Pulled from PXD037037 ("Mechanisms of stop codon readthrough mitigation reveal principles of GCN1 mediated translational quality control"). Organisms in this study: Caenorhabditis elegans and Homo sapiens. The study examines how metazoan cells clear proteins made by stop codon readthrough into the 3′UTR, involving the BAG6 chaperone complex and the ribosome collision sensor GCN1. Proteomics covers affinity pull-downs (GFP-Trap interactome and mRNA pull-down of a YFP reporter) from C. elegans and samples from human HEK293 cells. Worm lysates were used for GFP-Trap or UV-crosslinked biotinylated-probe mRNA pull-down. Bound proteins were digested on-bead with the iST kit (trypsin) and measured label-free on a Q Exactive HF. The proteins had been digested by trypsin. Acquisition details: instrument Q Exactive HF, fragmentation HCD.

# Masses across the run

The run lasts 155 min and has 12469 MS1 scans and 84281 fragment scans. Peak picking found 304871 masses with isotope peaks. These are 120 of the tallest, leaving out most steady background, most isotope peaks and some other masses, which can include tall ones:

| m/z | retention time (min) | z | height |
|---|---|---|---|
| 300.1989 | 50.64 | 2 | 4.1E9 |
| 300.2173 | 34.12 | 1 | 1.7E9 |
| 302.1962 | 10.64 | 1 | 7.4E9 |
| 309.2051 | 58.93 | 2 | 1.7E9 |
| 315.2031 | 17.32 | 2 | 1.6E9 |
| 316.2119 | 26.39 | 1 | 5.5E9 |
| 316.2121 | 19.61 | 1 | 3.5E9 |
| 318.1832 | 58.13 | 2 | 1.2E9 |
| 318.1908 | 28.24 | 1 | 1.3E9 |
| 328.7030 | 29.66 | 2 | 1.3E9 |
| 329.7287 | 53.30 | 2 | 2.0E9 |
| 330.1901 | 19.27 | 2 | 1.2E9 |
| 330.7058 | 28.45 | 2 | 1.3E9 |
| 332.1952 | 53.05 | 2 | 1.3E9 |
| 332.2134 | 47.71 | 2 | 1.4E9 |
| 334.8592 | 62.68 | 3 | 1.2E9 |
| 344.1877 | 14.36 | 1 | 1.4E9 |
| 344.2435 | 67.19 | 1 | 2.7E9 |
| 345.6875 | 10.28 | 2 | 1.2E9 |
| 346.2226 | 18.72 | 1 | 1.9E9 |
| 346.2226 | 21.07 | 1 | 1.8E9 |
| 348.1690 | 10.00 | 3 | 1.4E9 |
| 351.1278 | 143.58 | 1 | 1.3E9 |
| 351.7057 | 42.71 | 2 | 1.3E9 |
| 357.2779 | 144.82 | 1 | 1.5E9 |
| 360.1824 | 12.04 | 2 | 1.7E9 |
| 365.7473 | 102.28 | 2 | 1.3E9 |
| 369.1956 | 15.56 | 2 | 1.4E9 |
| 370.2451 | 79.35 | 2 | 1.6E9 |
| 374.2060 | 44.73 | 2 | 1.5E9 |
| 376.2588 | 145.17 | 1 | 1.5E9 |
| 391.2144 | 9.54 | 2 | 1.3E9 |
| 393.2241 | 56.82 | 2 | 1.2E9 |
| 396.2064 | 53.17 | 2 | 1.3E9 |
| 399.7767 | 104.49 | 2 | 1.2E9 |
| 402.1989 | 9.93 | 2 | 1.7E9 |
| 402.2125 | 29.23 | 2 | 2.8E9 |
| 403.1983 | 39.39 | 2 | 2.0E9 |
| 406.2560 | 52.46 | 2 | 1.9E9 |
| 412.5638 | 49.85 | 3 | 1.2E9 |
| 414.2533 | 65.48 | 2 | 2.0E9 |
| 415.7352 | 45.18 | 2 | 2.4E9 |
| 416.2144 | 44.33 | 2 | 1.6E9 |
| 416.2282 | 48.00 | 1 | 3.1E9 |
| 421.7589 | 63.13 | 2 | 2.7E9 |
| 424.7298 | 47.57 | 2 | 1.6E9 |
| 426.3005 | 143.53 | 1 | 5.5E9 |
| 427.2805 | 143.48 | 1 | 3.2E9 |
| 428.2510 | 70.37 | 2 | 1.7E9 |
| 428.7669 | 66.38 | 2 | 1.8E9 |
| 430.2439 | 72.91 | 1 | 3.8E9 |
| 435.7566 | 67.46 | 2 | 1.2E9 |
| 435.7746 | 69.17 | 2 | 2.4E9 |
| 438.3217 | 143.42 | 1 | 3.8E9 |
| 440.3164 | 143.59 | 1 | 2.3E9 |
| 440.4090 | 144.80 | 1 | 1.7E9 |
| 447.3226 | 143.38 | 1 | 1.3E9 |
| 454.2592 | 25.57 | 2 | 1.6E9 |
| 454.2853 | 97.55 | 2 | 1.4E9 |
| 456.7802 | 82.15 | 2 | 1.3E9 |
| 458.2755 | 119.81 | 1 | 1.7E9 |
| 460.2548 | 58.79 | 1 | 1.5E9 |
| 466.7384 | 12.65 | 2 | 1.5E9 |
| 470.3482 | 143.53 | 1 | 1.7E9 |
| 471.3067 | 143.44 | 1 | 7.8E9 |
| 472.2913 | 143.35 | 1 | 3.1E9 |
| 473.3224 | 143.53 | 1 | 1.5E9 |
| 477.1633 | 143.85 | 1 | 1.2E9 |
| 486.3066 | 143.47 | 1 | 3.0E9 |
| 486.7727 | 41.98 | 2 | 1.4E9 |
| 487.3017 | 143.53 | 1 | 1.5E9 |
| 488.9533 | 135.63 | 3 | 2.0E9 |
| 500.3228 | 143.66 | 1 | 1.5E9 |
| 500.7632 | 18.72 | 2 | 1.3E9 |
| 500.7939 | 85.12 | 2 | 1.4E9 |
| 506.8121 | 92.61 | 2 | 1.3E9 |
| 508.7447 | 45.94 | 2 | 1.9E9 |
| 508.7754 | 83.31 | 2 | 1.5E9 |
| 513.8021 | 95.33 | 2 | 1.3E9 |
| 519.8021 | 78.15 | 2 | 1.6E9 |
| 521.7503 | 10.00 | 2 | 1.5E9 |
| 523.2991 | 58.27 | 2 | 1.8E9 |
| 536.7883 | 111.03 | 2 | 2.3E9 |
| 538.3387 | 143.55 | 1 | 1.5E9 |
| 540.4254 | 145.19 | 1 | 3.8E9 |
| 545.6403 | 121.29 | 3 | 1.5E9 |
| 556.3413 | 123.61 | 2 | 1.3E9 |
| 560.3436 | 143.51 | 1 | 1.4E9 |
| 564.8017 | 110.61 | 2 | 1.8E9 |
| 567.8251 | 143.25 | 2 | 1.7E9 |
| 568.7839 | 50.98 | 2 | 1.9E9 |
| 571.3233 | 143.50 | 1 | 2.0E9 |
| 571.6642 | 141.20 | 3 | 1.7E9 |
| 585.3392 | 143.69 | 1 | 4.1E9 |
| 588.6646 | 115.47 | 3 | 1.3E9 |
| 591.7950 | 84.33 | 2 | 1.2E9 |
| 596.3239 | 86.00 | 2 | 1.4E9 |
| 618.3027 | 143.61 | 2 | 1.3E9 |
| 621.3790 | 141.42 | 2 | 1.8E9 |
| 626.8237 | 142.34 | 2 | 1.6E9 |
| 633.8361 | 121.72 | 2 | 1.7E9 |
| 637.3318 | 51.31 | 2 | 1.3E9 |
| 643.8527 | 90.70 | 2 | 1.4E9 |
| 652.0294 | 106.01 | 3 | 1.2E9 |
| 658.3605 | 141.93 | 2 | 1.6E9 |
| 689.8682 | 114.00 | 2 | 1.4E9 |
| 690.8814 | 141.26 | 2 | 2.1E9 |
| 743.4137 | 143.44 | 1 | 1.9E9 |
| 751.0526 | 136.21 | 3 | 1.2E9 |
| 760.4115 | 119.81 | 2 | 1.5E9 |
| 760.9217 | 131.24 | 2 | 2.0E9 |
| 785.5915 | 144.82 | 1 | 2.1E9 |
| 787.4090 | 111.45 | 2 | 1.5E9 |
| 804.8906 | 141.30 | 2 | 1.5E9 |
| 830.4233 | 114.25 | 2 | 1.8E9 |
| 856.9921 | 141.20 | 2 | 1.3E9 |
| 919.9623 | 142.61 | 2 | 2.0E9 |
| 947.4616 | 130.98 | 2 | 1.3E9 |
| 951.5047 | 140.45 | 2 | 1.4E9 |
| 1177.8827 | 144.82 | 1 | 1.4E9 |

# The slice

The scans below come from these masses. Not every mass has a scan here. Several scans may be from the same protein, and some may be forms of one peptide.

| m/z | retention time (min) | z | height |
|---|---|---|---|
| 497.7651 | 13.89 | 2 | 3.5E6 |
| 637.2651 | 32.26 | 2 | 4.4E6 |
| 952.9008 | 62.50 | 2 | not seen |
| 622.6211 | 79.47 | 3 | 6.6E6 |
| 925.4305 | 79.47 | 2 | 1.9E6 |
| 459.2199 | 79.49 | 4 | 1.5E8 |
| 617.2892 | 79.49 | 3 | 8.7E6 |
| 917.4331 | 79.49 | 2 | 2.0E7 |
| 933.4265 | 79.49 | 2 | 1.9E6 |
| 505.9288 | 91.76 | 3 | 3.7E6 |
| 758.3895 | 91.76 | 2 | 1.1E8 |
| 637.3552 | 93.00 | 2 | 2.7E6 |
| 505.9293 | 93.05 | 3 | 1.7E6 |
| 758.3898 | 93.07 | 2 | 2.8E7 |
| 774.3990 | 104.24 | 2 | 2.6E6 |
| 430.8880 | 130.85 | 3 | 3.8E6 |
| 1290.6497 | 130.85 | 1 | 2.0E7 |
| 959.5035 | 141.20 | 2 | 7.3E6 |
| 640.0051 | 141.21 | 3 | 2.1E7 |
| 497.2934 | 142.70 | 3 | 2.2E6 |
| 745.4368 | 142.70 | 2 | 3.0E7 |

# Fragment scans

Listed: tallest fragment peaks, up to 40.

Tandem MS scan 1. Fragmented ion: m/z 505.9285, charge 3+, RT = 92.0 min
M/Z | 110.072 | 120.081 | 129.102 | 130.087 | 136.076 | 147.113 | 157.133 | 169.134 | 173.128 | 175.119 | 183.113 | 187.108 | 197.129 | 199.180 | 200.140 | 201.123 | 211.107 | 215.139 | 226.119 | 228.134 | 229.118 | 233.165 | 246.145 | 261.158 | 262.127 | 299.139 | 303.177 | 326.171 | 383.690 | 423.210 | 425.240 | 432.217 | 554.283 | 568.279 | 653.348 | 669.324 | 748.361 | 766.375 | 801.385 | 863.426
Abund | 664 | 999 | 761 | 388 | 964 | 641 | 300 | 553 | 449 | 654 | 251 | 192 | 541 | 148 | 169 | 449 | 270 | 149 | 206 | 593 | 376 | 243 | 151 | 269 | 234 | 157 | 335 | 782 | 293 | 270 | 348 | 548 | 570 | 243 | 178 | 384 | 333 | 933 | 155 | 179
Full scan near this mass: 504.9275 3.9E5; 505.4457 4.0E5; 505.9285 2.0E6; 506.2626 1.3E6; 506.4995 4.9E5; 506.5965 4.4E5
Marked peaks:
175.119: y_1
568.279: y_4
669.324: y_5
766.375: y_6
383.690: y_6 2+
863.426: y_7
432.217: y_7 2+
197.129: b_2
326.171: b_3
425.240: b_4
554.283: b_5
653.348: b_6
748.361: y_6-H2O
423.210: y_7-H2O 2+
169.134: a_2
201.123: int(VE-CO)
211.107: int(VE-H2O)
229.118: int(VE)
136.076: immonium Y
Match: PVEVEVPPTTYER (very high)

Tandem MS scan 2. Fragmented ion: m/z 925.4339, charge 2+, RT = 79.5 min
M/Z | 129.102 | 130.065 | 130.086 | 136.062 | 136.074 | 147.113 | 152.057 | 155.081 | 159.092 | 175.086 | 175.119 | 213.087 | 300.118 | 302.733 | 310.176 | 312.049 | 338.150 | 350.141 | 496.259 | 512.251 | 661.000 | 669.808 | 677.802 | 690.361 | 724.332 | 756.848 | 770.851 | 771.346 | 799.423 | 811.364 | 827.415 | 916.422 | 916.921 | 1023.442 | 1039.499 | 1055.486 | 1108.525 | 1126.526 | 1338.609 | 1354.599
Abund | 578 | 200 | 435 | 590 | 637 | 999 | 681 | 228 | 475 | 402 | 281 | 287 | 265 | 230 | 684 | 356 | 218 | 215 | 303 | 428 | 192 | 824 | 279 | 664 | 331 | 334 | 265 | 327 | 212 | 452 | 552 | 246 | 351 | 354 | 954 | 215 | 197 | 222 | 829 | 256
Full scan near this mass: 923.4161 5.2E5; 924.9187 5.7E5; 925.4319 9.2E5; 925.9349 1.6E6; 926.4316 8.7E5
Marked peaks:
147.113: y_1
310.176: y_2
512.251: y_3
724.332: y_5
811.364: y_6
1023.442: y_8
690.361: b_6
827.415: b_7
1039.499: b_9
1126.526: b_10
1338.609: b_12
669.808: b_12 2+
770.851: b_13 2+
129.102: y_1-H2O
130.086: y_1-NH3
1108.525: b_10-H2O
799.423: a_7
916.422: precursor-H2O 2+
916.921: precursor-NH3 2+
213.087: int(PD)
300.118: int(PDS)
136.074: immonium Y
159.092: immonium W
771.346: b_13 2+ iso1
Match: FSDALRHPDSPDW(+15.99)YK (moderate)

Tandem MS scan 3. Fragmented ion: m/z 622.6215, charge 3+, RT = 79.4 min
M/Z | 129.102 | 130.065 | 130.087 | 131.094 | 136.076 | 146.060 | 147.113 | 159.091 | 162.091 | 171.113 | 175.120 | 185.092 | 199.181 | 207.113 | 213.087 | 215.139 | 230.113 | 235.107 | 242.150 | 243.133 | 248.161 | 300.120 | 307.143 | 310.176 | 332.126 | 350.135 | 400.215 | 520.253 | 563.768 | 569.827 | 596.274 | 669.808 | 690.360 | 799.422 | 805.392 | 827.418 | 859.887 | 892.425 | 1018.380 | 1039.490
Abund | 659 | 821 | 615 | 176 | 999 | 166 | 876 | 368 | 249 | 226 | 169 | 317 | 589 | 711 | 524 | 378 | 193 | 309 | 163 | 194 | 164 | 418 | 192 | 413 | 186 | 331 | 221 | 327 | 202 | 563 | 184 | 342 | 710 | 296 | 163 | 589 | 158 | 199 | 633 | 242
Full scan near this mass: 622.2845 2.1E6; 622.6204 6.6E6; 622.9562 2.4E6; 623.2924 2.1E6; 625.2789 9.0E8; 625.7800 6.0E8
Marked peaks:
147.113: y_1
310.176: y_2
859.887: y_14 2+
235.107: b_2
350.135: b_3
690.360: b_6
827.418: b_7
1039.490: b_9
520.253: b_9 2+
563.768: b_10 2+
669.808: b_12 2+
129.102: y_1-H2O
130.087: y_1-NH3
332.126: b_3-H2O
207.113: a_2
799.422: a_7
185.092: int(SP)
213.087: int(PD)
300.120: int(PDS)
136.076: immonium Y
159.091: immonium W
Match: FSDALRHPDSPDW(+31.99)YK (high)

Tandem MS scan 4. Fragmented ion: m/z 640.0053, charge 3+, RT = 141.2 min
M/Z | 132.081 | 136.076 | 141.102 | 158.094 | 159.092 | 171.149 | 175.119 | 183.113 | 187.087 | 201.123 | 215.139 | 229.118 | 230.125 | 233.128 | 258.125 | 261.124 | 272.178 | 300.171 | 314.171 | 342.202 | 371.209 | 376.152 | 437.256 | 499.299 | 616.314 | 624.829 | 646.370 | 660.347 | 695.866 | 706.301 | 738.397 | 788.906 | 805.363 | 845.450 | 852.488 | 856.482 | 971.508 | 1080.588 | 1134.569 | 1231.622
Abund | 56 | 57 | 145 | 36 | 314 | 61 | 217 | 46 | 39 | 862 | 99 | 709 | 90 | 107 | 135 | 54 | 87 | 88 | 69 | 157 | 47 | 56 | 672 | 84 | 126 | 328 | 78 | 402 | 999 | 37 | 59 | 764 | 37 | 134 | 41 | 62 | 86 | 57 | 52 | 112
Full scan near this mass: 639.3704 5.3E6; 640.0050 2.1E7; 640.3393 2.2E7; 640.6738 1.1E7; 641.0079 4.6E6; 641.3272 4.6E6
Marked peaks:
175.119: y_1
499.299: y_4
646.370: y_5
437.256: y_7 2+
624.829: y_10 2+
660.347: y_11 2+
695.866: y_12 2+
788.906: y_13 2+
845.450: y_14 2+
229.118: b_2
342.202: b_3
158.094: y_1-NH3
856.482: y_7-NH3
971.508: y_8-NH3
1134.569: y_9-NH3
1231.622: y_10-NH3
616.314: y_10-NH3 2+
201.123: a_2
233.128: int(PY-CO)
258.125: int(WA)
261.124: int(PY)
272.178: int(LW-CO)
300.171: int(LW)
371.209: int(LWA)
376.152: int(PYD)
136.076: immonium Y
159.092: immonium W
Match: DLLWAAPYDARFPQVR (very high)

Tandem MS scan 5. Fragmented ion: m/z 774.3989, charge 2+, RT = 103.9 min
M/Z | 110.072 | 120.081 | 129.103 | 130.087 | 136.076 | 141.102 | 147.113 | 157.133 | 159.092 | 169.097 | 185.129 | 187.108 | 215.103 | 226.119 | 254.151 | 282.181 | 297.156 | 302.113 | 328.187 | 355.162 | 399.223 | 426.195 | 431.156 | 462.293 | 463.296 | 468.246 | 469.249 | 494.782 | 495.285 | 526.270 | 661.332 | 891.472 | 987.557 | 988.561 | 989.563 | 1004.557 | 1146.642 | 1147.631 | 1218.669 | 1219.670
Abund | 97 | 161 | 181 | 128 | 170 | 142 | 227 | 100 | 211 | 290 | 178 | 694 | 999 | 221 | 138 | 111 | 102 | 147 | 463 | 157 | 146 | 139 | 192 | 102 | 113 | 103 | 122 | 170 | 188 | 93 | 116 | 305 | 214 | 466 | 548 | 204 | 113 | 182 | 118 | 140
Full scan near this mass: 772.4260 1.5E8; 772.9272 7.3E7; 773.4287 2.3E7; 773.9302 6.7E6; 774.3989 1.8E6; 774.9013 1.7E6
Marked peaks:
147.113: y_1
891.472: y_8
1004.557: y_9
302.113: b_2
431.156: b_3
129.103: y_1-H2O
130.087: y_1-NH3
120.081: immonium F
159.092: immonium W
Match: WDELLSEGRFPAK (high)

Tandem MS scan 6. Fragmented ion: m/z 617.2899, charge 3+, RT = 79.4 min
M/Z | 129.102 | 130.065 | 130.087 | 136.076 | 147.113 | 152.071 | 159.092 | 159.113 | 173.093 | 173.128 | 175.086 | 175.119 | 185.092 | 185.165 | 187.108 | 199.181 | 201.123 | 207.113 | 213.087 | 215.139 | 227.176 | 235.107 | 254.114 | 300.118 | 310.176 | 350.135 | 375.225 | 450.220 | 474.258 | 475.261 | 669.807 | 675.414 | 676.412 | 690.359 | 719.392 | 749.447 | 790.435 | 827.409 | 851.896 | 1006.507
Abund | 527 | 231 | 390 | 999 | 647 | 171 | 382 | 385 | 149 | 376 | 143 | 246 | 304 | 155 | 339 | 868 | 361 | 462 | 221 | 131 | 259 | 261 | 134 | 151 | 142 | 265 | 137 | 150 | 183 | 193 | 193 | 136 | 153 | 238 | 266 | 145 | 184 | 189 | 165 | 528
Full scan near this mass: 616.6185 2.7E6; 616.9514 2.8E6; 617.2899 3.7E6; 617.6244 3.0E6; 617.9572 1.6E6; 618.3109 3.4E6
Relative to scan 3, the neutral mass is about 15.99 Da lighter. Recurring here: scan 3's b_2, b_3, b_6, b_7, b_12 2+, y_1 and y_2. Moved by the same mass, divided by the ion's charge: scan 3's y_14 2+ to 851.896.
Marked peaks:
147.113: y_1
310.176: y_2
851.896: y_14 2+
235.107: b_2
350.135: b_3
690.359: b_6
827.409: b_7
669.807: b_12 2+
129.102: y_1-H2O
130.087: y_1-NH3
207.113: a_2
300.118: int(PDS)
136.076: immonium Y
159.092: immonium W
Match: FSDALRHPDSPDW(+15.99)YK (moderate)

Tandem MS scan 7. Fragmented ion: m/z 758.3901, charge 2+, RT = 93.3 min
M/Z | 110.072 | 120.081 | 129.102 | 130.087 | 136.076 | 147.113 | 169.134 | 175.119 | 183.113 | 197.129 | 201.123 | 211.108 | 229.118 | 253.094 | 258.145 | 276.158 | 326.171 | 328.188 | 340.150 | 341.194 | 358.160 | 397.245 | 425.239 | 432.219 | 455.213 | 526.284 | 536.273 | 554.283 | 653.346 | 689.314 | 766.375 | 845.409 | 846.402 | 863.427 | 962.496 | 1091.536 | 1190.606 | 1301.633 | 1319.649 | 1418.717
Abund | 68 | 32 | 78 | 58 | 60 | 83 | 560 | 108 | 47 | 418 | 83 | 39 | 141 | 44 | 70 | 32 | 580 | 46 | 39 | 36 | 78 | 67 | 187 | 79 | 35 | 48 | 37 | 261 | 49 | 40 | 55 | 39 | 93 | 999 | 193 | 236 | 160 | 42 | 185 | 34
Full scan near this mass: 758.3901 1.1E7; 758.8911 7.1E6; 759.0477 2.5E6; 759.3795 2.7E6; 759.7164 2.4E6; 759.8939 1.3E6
Same neutral mass as scan 1, at another charge. The peaks in common include that scan's b_3, b_4, b_5, b_6, y_1, y_6, y_7 and y_7 2+.
Marked peaks:
175.119: y_1
766.375: y_6
863.427: y_7
432.219: y_7 2+
962.496: y_8
1091.536: y_9
1190.606: y_10
1319.649: y_11
1418.717: y_12
197.129: b_2
326.171: b_3
425.239: b_4
554.283: b_5
653.346: b_6
845.409: y_7-H2O
846.402: y_7-NH3
1301.633: y_11-H2O
536.273: b_5-H2O
169.134: a_2
397.245: a_4
526.284: a_5
201.123: int(VE-CO)
211.108: int(VE-H2O)
229.118: int(VE)
328.188: int(VEV)
340.150: int(EVE-H2O)
358.160: int(EVE)
689.314: int(PPTTYE)
136.076: immonium Y
Match: PVEVEVPPTTYER (very high)

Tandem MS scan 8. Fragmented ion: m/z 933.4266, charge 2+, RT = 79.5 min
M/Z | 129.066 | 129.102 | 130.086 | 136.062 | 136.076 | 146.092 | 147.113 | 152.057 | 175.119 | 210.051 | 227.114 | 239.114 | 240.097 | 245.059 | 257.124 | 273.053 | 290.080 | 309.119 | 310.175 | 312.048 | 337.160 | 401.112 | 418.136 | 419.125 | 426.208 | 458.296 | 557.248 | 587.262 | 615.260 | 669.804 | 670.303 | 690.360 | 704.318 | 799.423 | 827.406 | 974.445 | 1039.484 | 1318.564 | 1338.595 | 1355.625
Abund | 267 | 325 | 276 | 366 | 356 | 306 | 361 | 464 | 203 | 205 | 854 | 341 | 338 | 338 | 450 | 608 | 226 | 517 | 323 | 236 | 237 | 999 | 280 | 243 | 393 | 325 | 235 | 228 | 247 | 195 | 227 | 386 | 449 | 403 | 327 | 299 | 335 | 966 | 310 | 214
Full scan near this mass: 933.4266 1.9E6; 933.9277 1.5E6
Marked peaks:
147.113: y_1
310.175: y_2
690.360: b_6
827.406: b_7
1039.484: b_9
1338.595: b_12
669.804: b_12 2+
129.102: y_1-H2O
130.086: y_1-NH3
799.423: a_7
136.076: immonium Y
670.303: b_12 2+ iso1
Match: FSDALRHPDSPDW(+31.99)YK (low)

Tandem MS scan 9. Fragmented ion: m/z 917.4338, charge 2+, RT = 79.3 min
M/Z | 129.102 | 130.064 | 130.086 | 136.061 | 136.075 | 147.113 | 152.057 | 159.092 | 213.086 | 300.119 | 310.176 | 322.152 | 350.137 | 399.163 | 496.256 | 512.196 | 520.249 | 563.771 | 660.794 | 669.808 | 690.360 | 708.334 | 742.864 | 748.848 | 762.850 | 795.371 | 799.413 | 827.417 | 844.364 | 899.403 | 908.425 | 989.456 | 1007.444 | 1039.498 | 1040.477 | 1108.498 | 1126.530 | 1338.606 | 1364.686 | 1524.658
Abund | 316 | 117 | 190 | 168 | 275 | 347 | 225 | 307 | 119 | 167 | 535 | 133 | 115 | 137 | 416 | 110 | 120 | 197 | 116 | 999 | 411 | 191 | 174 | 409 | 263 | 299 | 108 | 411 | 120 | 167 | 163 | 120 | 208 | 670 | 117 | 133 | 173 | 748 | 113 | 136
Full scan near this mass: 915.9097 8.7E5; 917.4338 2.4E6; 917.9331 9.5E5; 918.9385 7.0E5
Relative to scan 3, this peptide measures about 31.99 Da lighter. Recurring here: that scan's b_6, b_7, b_9, b_9 2+, b_10 2+, b_12 2+, y_1 and y_2.
Marked peaks:
147.113: y_1
310.176: y_2
496.256: y_3
708.334: y_5
795.371: y_6
1007.444: y_8
742.864: y_12 2+
350.137: b_3
690.360: b_6
827.417: b_7
1039.498: b_9
520.249: b_9 2+
1126.530: b_10
563.771: b_10 2+
1338.606: b_12
669.808: b_12 2+
1524.658: b_13
762.850: b_13 2+
844.364: b_14 2+
129.102: y_1-H2O
130.086: y_1-NH3
1108.498: b_10-H2O
660.794: b_12-H2O 2+
908.425: precursor-H2O 2+
213.086: int(PD)
300.119: int(PDS)
512.196: int(PDSPD)
136.075: immonium Y
159.092: immonium W
Match: FSDALRHPDSPDWYK (very high)

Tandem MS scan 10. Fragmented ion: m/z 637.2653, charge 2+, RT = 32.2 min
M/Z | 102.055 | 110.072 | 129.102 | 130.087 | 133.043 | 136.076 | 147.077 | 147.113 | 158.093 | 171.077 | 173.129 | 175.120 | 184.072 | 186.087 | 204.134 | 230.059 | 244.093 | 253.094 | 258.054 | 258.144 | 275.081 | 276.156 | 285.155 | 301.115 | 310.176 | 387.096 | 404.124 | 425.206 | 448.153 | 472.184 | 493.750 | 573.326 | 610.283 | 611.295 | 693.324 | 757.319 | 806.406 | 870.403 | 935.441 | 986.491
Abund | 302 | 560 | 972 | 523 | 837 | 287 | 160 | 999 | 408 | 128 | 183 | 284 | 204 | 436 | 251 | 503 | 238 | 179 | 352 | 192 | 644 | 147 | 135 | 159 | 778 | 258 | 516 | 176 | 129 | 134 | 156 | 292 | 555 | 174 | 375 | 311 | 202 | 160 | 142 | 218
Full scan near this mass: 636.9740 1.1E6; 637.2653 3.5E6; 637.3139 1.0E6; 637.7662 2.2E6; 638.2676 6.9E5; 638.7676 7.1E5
Marked peaks:
147.113: y_1
310.176: y_2
425.206: y_3
610.283: y_5
757.319: y_6
870.403: y_7
275.081: b_2
404.124: b_3
129.102: y_1-H2O
130.087: y_1-NH3
693.324: y_6-CH4SO
806.406: y_7-CH4SO
935.441: y_8-CH4SO
258.054: b_2-NH3
387.096: b_3-NH3
133.043: a_1
158.093: int(GQ-CO)
186.087: int(GQ)
244.093: int(NE)
301.115: int(GQD)
448.153: int(M(+15.99)GQD)
102.055: immonium E
136.076: immonium Y
Match: C(+57.02)NELM(+15.99)GQDYK (very high)

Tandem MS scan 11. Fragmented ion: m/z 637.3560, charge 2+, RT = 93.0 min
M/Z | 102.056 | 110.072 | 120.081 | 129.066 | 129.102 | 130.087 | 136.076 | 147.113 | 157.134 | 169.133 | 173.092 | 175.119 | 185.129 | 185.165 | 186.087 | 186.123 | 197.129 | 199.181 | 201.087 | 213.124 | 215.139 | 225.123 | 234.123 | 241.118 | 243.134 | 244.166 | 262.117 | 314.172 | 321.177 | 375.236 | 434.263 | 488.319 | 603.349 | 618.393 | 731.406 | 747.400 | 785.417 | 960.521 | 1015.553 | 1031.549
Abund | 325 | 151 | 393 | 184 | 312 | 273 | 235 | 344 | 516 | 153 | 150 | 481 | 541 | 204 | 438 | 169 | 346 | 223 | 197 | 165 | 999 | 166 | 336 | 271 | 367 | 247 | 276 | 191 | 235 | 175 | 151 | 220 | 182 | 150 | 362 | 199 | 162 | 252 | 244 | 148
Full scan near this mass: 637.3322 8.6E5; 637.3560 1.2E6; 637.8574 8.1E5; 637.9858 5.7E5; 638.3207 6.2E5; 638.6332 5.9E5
Marked peaks:
147.113: y_1
321.177: y_3
434.263: y_4
185.129: b_2
314.172: b_3
129.102: y_1-H2O
130.087: y_1-NH3
157.134: a_2
102.056: immonium E
Match: LAEADGVALISSK (very high)

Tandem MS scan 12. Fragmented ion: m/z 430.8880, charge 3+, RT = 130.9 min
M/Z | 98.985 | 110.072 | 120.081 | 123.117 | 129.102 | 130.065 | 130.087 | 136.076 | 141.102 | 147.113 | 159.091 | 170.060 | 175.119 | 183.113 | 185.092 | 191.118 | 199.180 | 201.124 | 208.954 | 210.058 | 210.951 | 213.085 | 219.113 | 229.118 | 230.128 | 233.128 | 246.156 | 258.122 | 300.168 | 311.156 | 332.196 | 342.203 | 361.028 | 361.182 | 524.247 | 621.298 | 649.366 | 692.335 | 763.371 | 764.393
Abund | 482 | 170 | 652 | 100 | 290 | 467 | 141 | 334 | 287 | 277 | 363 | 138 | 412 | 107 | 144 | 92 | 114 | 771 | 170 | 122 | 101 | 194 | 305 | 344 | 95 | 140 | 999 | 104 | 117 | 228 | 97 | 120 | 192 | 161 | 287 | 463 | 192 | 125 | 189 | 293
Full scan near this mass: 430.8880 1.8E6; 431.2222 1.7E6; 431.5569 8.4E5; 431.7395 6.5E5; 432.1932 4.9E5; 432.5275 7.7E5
Relative to scan 4, this peptide measures about 627.35 Da lighter. Shared peaks include that scan's b_2, b_3 and y_1. Moved by the same mass, divided by the ion's charge: scan 4's y_10 2+ to 311.156 (y_5 2+ here).
Marked peaks:
175.119: y_1
246.156: y_2
361.182: y_3
524.247: y_4
621.298: y_5
311.156: y_5 2+
692.335: y_6
763.371: y_7
229.118: b_2
342.203: b_3
201.124: a_2
230.128: int(WA-CO)
258.122: int(WA)
300.168: int(LW)
136.076: immonium Y
159.091: immonium W
Match: DLLWAAPYDAR (very high)

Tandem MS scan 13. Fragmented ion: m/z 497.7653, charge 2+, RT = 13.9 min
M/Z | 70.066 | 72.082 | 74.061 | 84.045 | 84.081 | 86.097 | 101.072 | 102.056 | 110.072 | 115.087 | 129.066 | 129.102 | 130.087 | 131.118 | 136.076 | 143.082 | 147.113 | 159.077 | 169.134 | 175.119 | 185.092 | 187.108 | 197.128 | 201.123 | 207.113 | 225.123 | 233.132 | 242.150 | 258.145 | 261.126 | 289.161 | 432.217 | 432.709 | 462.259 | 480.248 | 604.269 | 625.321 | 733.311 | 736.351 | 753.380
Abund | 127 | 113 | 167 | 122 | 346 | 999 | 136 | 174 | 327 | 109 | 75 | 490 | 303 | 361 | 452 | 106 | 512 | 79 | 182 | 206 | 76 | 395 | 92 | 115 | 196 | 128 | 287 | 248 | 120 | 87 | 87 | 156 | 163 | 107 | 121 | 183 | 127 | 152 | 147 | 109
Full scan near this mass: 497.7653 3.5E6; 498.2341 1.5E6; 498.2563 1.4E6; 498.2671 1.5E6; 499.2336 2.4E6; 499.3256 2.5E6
Marked peaks:
147.113: y_1
462.259: y_3
625.321: y_4
753.380: y_5
242.150: b_2
129.102: y_1-H2O
130.087: y_1-NH3
258.145: y_2-H2O
736.351: y_5-NH3
432.217: y_6-H2O 2+
432.709: y_6-NH3 2+
225.123: b_2-NH3
84.045: immonium E-H2O
84.081: immonium K-NH3
86.097: immonium L/I
101.072: immonium Q
102.056: immonium E
136.076: immonium Y
Match: LQQYK(+58.01)EK (moderate)

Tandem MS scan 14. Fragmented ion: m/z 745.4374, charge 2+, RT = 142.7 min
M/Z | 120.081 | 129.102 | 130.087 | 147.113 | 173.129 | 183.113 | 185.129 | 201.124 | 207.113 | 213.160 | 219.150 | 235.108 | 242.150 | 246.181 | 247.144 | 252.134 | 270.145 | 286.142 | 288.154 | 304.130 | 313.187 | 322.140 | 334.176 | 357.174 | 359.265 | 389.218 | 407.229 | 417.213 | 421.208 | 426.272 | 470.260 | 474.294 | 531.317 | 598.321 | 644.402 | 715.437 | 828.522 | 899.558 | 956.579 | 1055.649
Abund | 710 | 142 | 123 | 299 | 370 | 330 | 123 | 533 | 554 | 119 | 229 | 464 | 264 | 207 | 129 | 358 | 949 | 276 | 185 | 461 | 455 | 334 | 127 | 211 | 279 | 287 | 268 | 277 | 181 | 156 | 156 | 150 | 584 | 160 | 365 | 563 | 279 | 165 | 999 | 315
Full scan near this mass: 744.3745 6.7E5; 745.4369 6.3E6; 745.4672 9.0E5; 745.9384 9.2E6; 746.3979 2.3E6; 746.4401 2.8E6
Marked peaks:
147.113: y_1
246.181: y_2
359.265: y_3
474.294: y_4
531.317: y_5
644.402: y_6
715.437: y_7
828.522: y_8
899.558: y_9
956.579: y_10
1055.649: y_11
201.124: b_2
288.154: b_3
129.102: y_1-H2O
130.087: y_1-NH3
183.113: b_2-H2O
270.145: b_3-H2O
417.213: b_4-H2O
173.129: a_2
185.129: int(AI)
207.113: int(SF-CO)
213.160: int(LV)
219.150: int(FV-CO)
235.108: int(SF)
242.150: int(GAI)
247.144: int(FV)
286.142: int(IGD)
304.130: int(SSF-H2O)
313.187: int(GAIA)
322.140: int(SSF)
334.176: int(SFV)
421.208: int(SSFV)
120.081: immonium F
Match: LSSFVGAIAIGDLVK (very high)

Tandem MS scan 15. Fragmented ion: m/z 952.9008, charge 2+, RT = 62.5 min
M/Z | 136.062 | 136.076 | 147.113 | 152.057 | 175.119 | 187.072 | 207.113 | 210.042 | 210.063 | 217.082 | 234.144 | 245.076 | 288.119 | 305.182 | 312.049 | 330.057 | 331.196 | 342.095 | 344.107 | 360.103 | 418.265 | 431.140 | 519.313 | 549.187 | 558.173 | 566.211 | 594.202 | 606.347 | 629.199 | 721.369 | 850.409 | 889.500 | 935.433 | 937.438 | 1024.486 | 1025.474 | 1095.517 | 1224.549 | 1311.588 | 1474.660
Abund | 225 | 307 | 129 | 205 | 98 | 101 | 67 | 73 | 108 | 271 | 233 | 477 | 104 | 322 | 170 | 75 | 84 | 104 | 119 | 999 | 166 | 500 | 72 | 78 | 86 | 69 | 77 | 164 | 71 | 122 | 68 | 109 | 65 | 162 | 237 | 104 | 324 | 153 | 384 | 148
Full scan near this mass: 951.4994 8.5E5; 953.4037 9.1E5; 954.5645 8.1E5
Marked peaks:
147.113: y_1
234.144: y_2
305.182: y_3
418.265: y_4
519.313: y_5
606.347: y_6
721.369: y_7
850.409: y_8
937.438: y_9
1024.486: y_10
1095.517: y_11
1224.549: y_12
1311.588: y_13
1474.660: y_14
245.076: b_2
360.103: b_3
431.140: b_4
594.202: b_5
342.095: b_3-H2O
217.082: a_2
566.211: a_5
187.072: int(DA)
288.119: int(SEA)
136.076: immonium Y
Match: DEDAYSEASSEDSTIASK (very high)

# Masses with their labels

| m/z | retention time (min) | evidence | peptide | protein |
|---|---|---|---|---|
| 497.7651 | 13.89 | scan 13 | LQQYK(+58.01)EK (uncertain) | cox-6b, if the peptide is right |
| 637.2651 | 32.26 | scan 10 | C(+57.02)NELM(+15.99)GQDYK | cox-6b |
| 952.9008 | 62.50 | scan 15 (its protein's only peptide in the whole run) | DEDAYSEASSEDSTIASK | farl-11 (rests on one peptide) |
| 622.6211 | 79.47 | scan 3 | FSDALRHPDSPDW(+31.99)YK | cox-6b |
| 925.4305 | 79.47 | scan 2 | FSDALRHPDSPDW(+15.99)YK (uncertain) | cox-6b, if the peptide is right |
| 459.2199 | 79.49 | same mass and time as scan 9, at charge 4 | FSDALRHPDSPDWYK | cox-6b |
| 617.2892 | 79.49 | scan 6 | FSDALRHPDSPDW(+15.99)YK (uncertain) | cox-6b, if the peptide is right |
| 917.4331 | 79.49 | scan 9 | FSDALRHPDSPDWYK | cox-6b |
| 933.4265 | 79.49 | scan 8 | FSDALRHPDSPDW(+31.99)YK (only a guess) | cox-6b, if the peptide is right |
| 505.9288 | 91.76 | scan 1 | PVEVEVPPTTYER | cox-6b |
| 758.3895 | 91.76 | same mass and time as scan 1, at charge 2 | PVEVEVPPTTYER | cox-6b |
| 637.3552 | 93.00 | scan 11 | LAEADGVALISSK | hum-8 |
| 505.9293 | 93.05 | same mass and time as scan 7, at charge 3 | PVEVEVPPTTYER | cox-6b |
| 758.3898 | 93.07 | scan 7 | PVEVEVPPTTYER | cox-6b |
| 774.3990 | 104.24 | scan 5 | WDELLSEGRFPAK | cox-6b |
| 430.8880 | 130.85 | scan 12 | DLLWAAPYDAR | cox-6b |
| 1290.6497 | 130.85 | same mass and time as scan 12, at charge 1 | DLLWAAPYDAR | cox-6b |
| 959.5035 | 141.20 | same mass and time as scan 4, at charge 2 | DLLWAAPYDARFPQVR | cox-6b |
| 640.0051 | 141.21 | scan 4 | DLLWAAPYDARFPQVR | cox-6b |
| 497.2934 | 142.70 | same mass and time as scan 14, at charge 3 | LSSFVGAIAIGDLVK | cct-2 |
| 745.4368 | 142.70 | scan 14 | LSSFVGAIAIGDLVK | cct-2 |

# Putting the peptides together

- Scans 1, 3, 4, 5, 7, 9, 10 and 12: 6 peptides of Cytochrome oxidase c subunit VIb (cox-6b, Q9BL34). These scans cover residues 2-14, 22-36, 46-61, 76-85 and 106-118 of its 121 residues. Scans 2, 6, 8 and 13 may belong here too.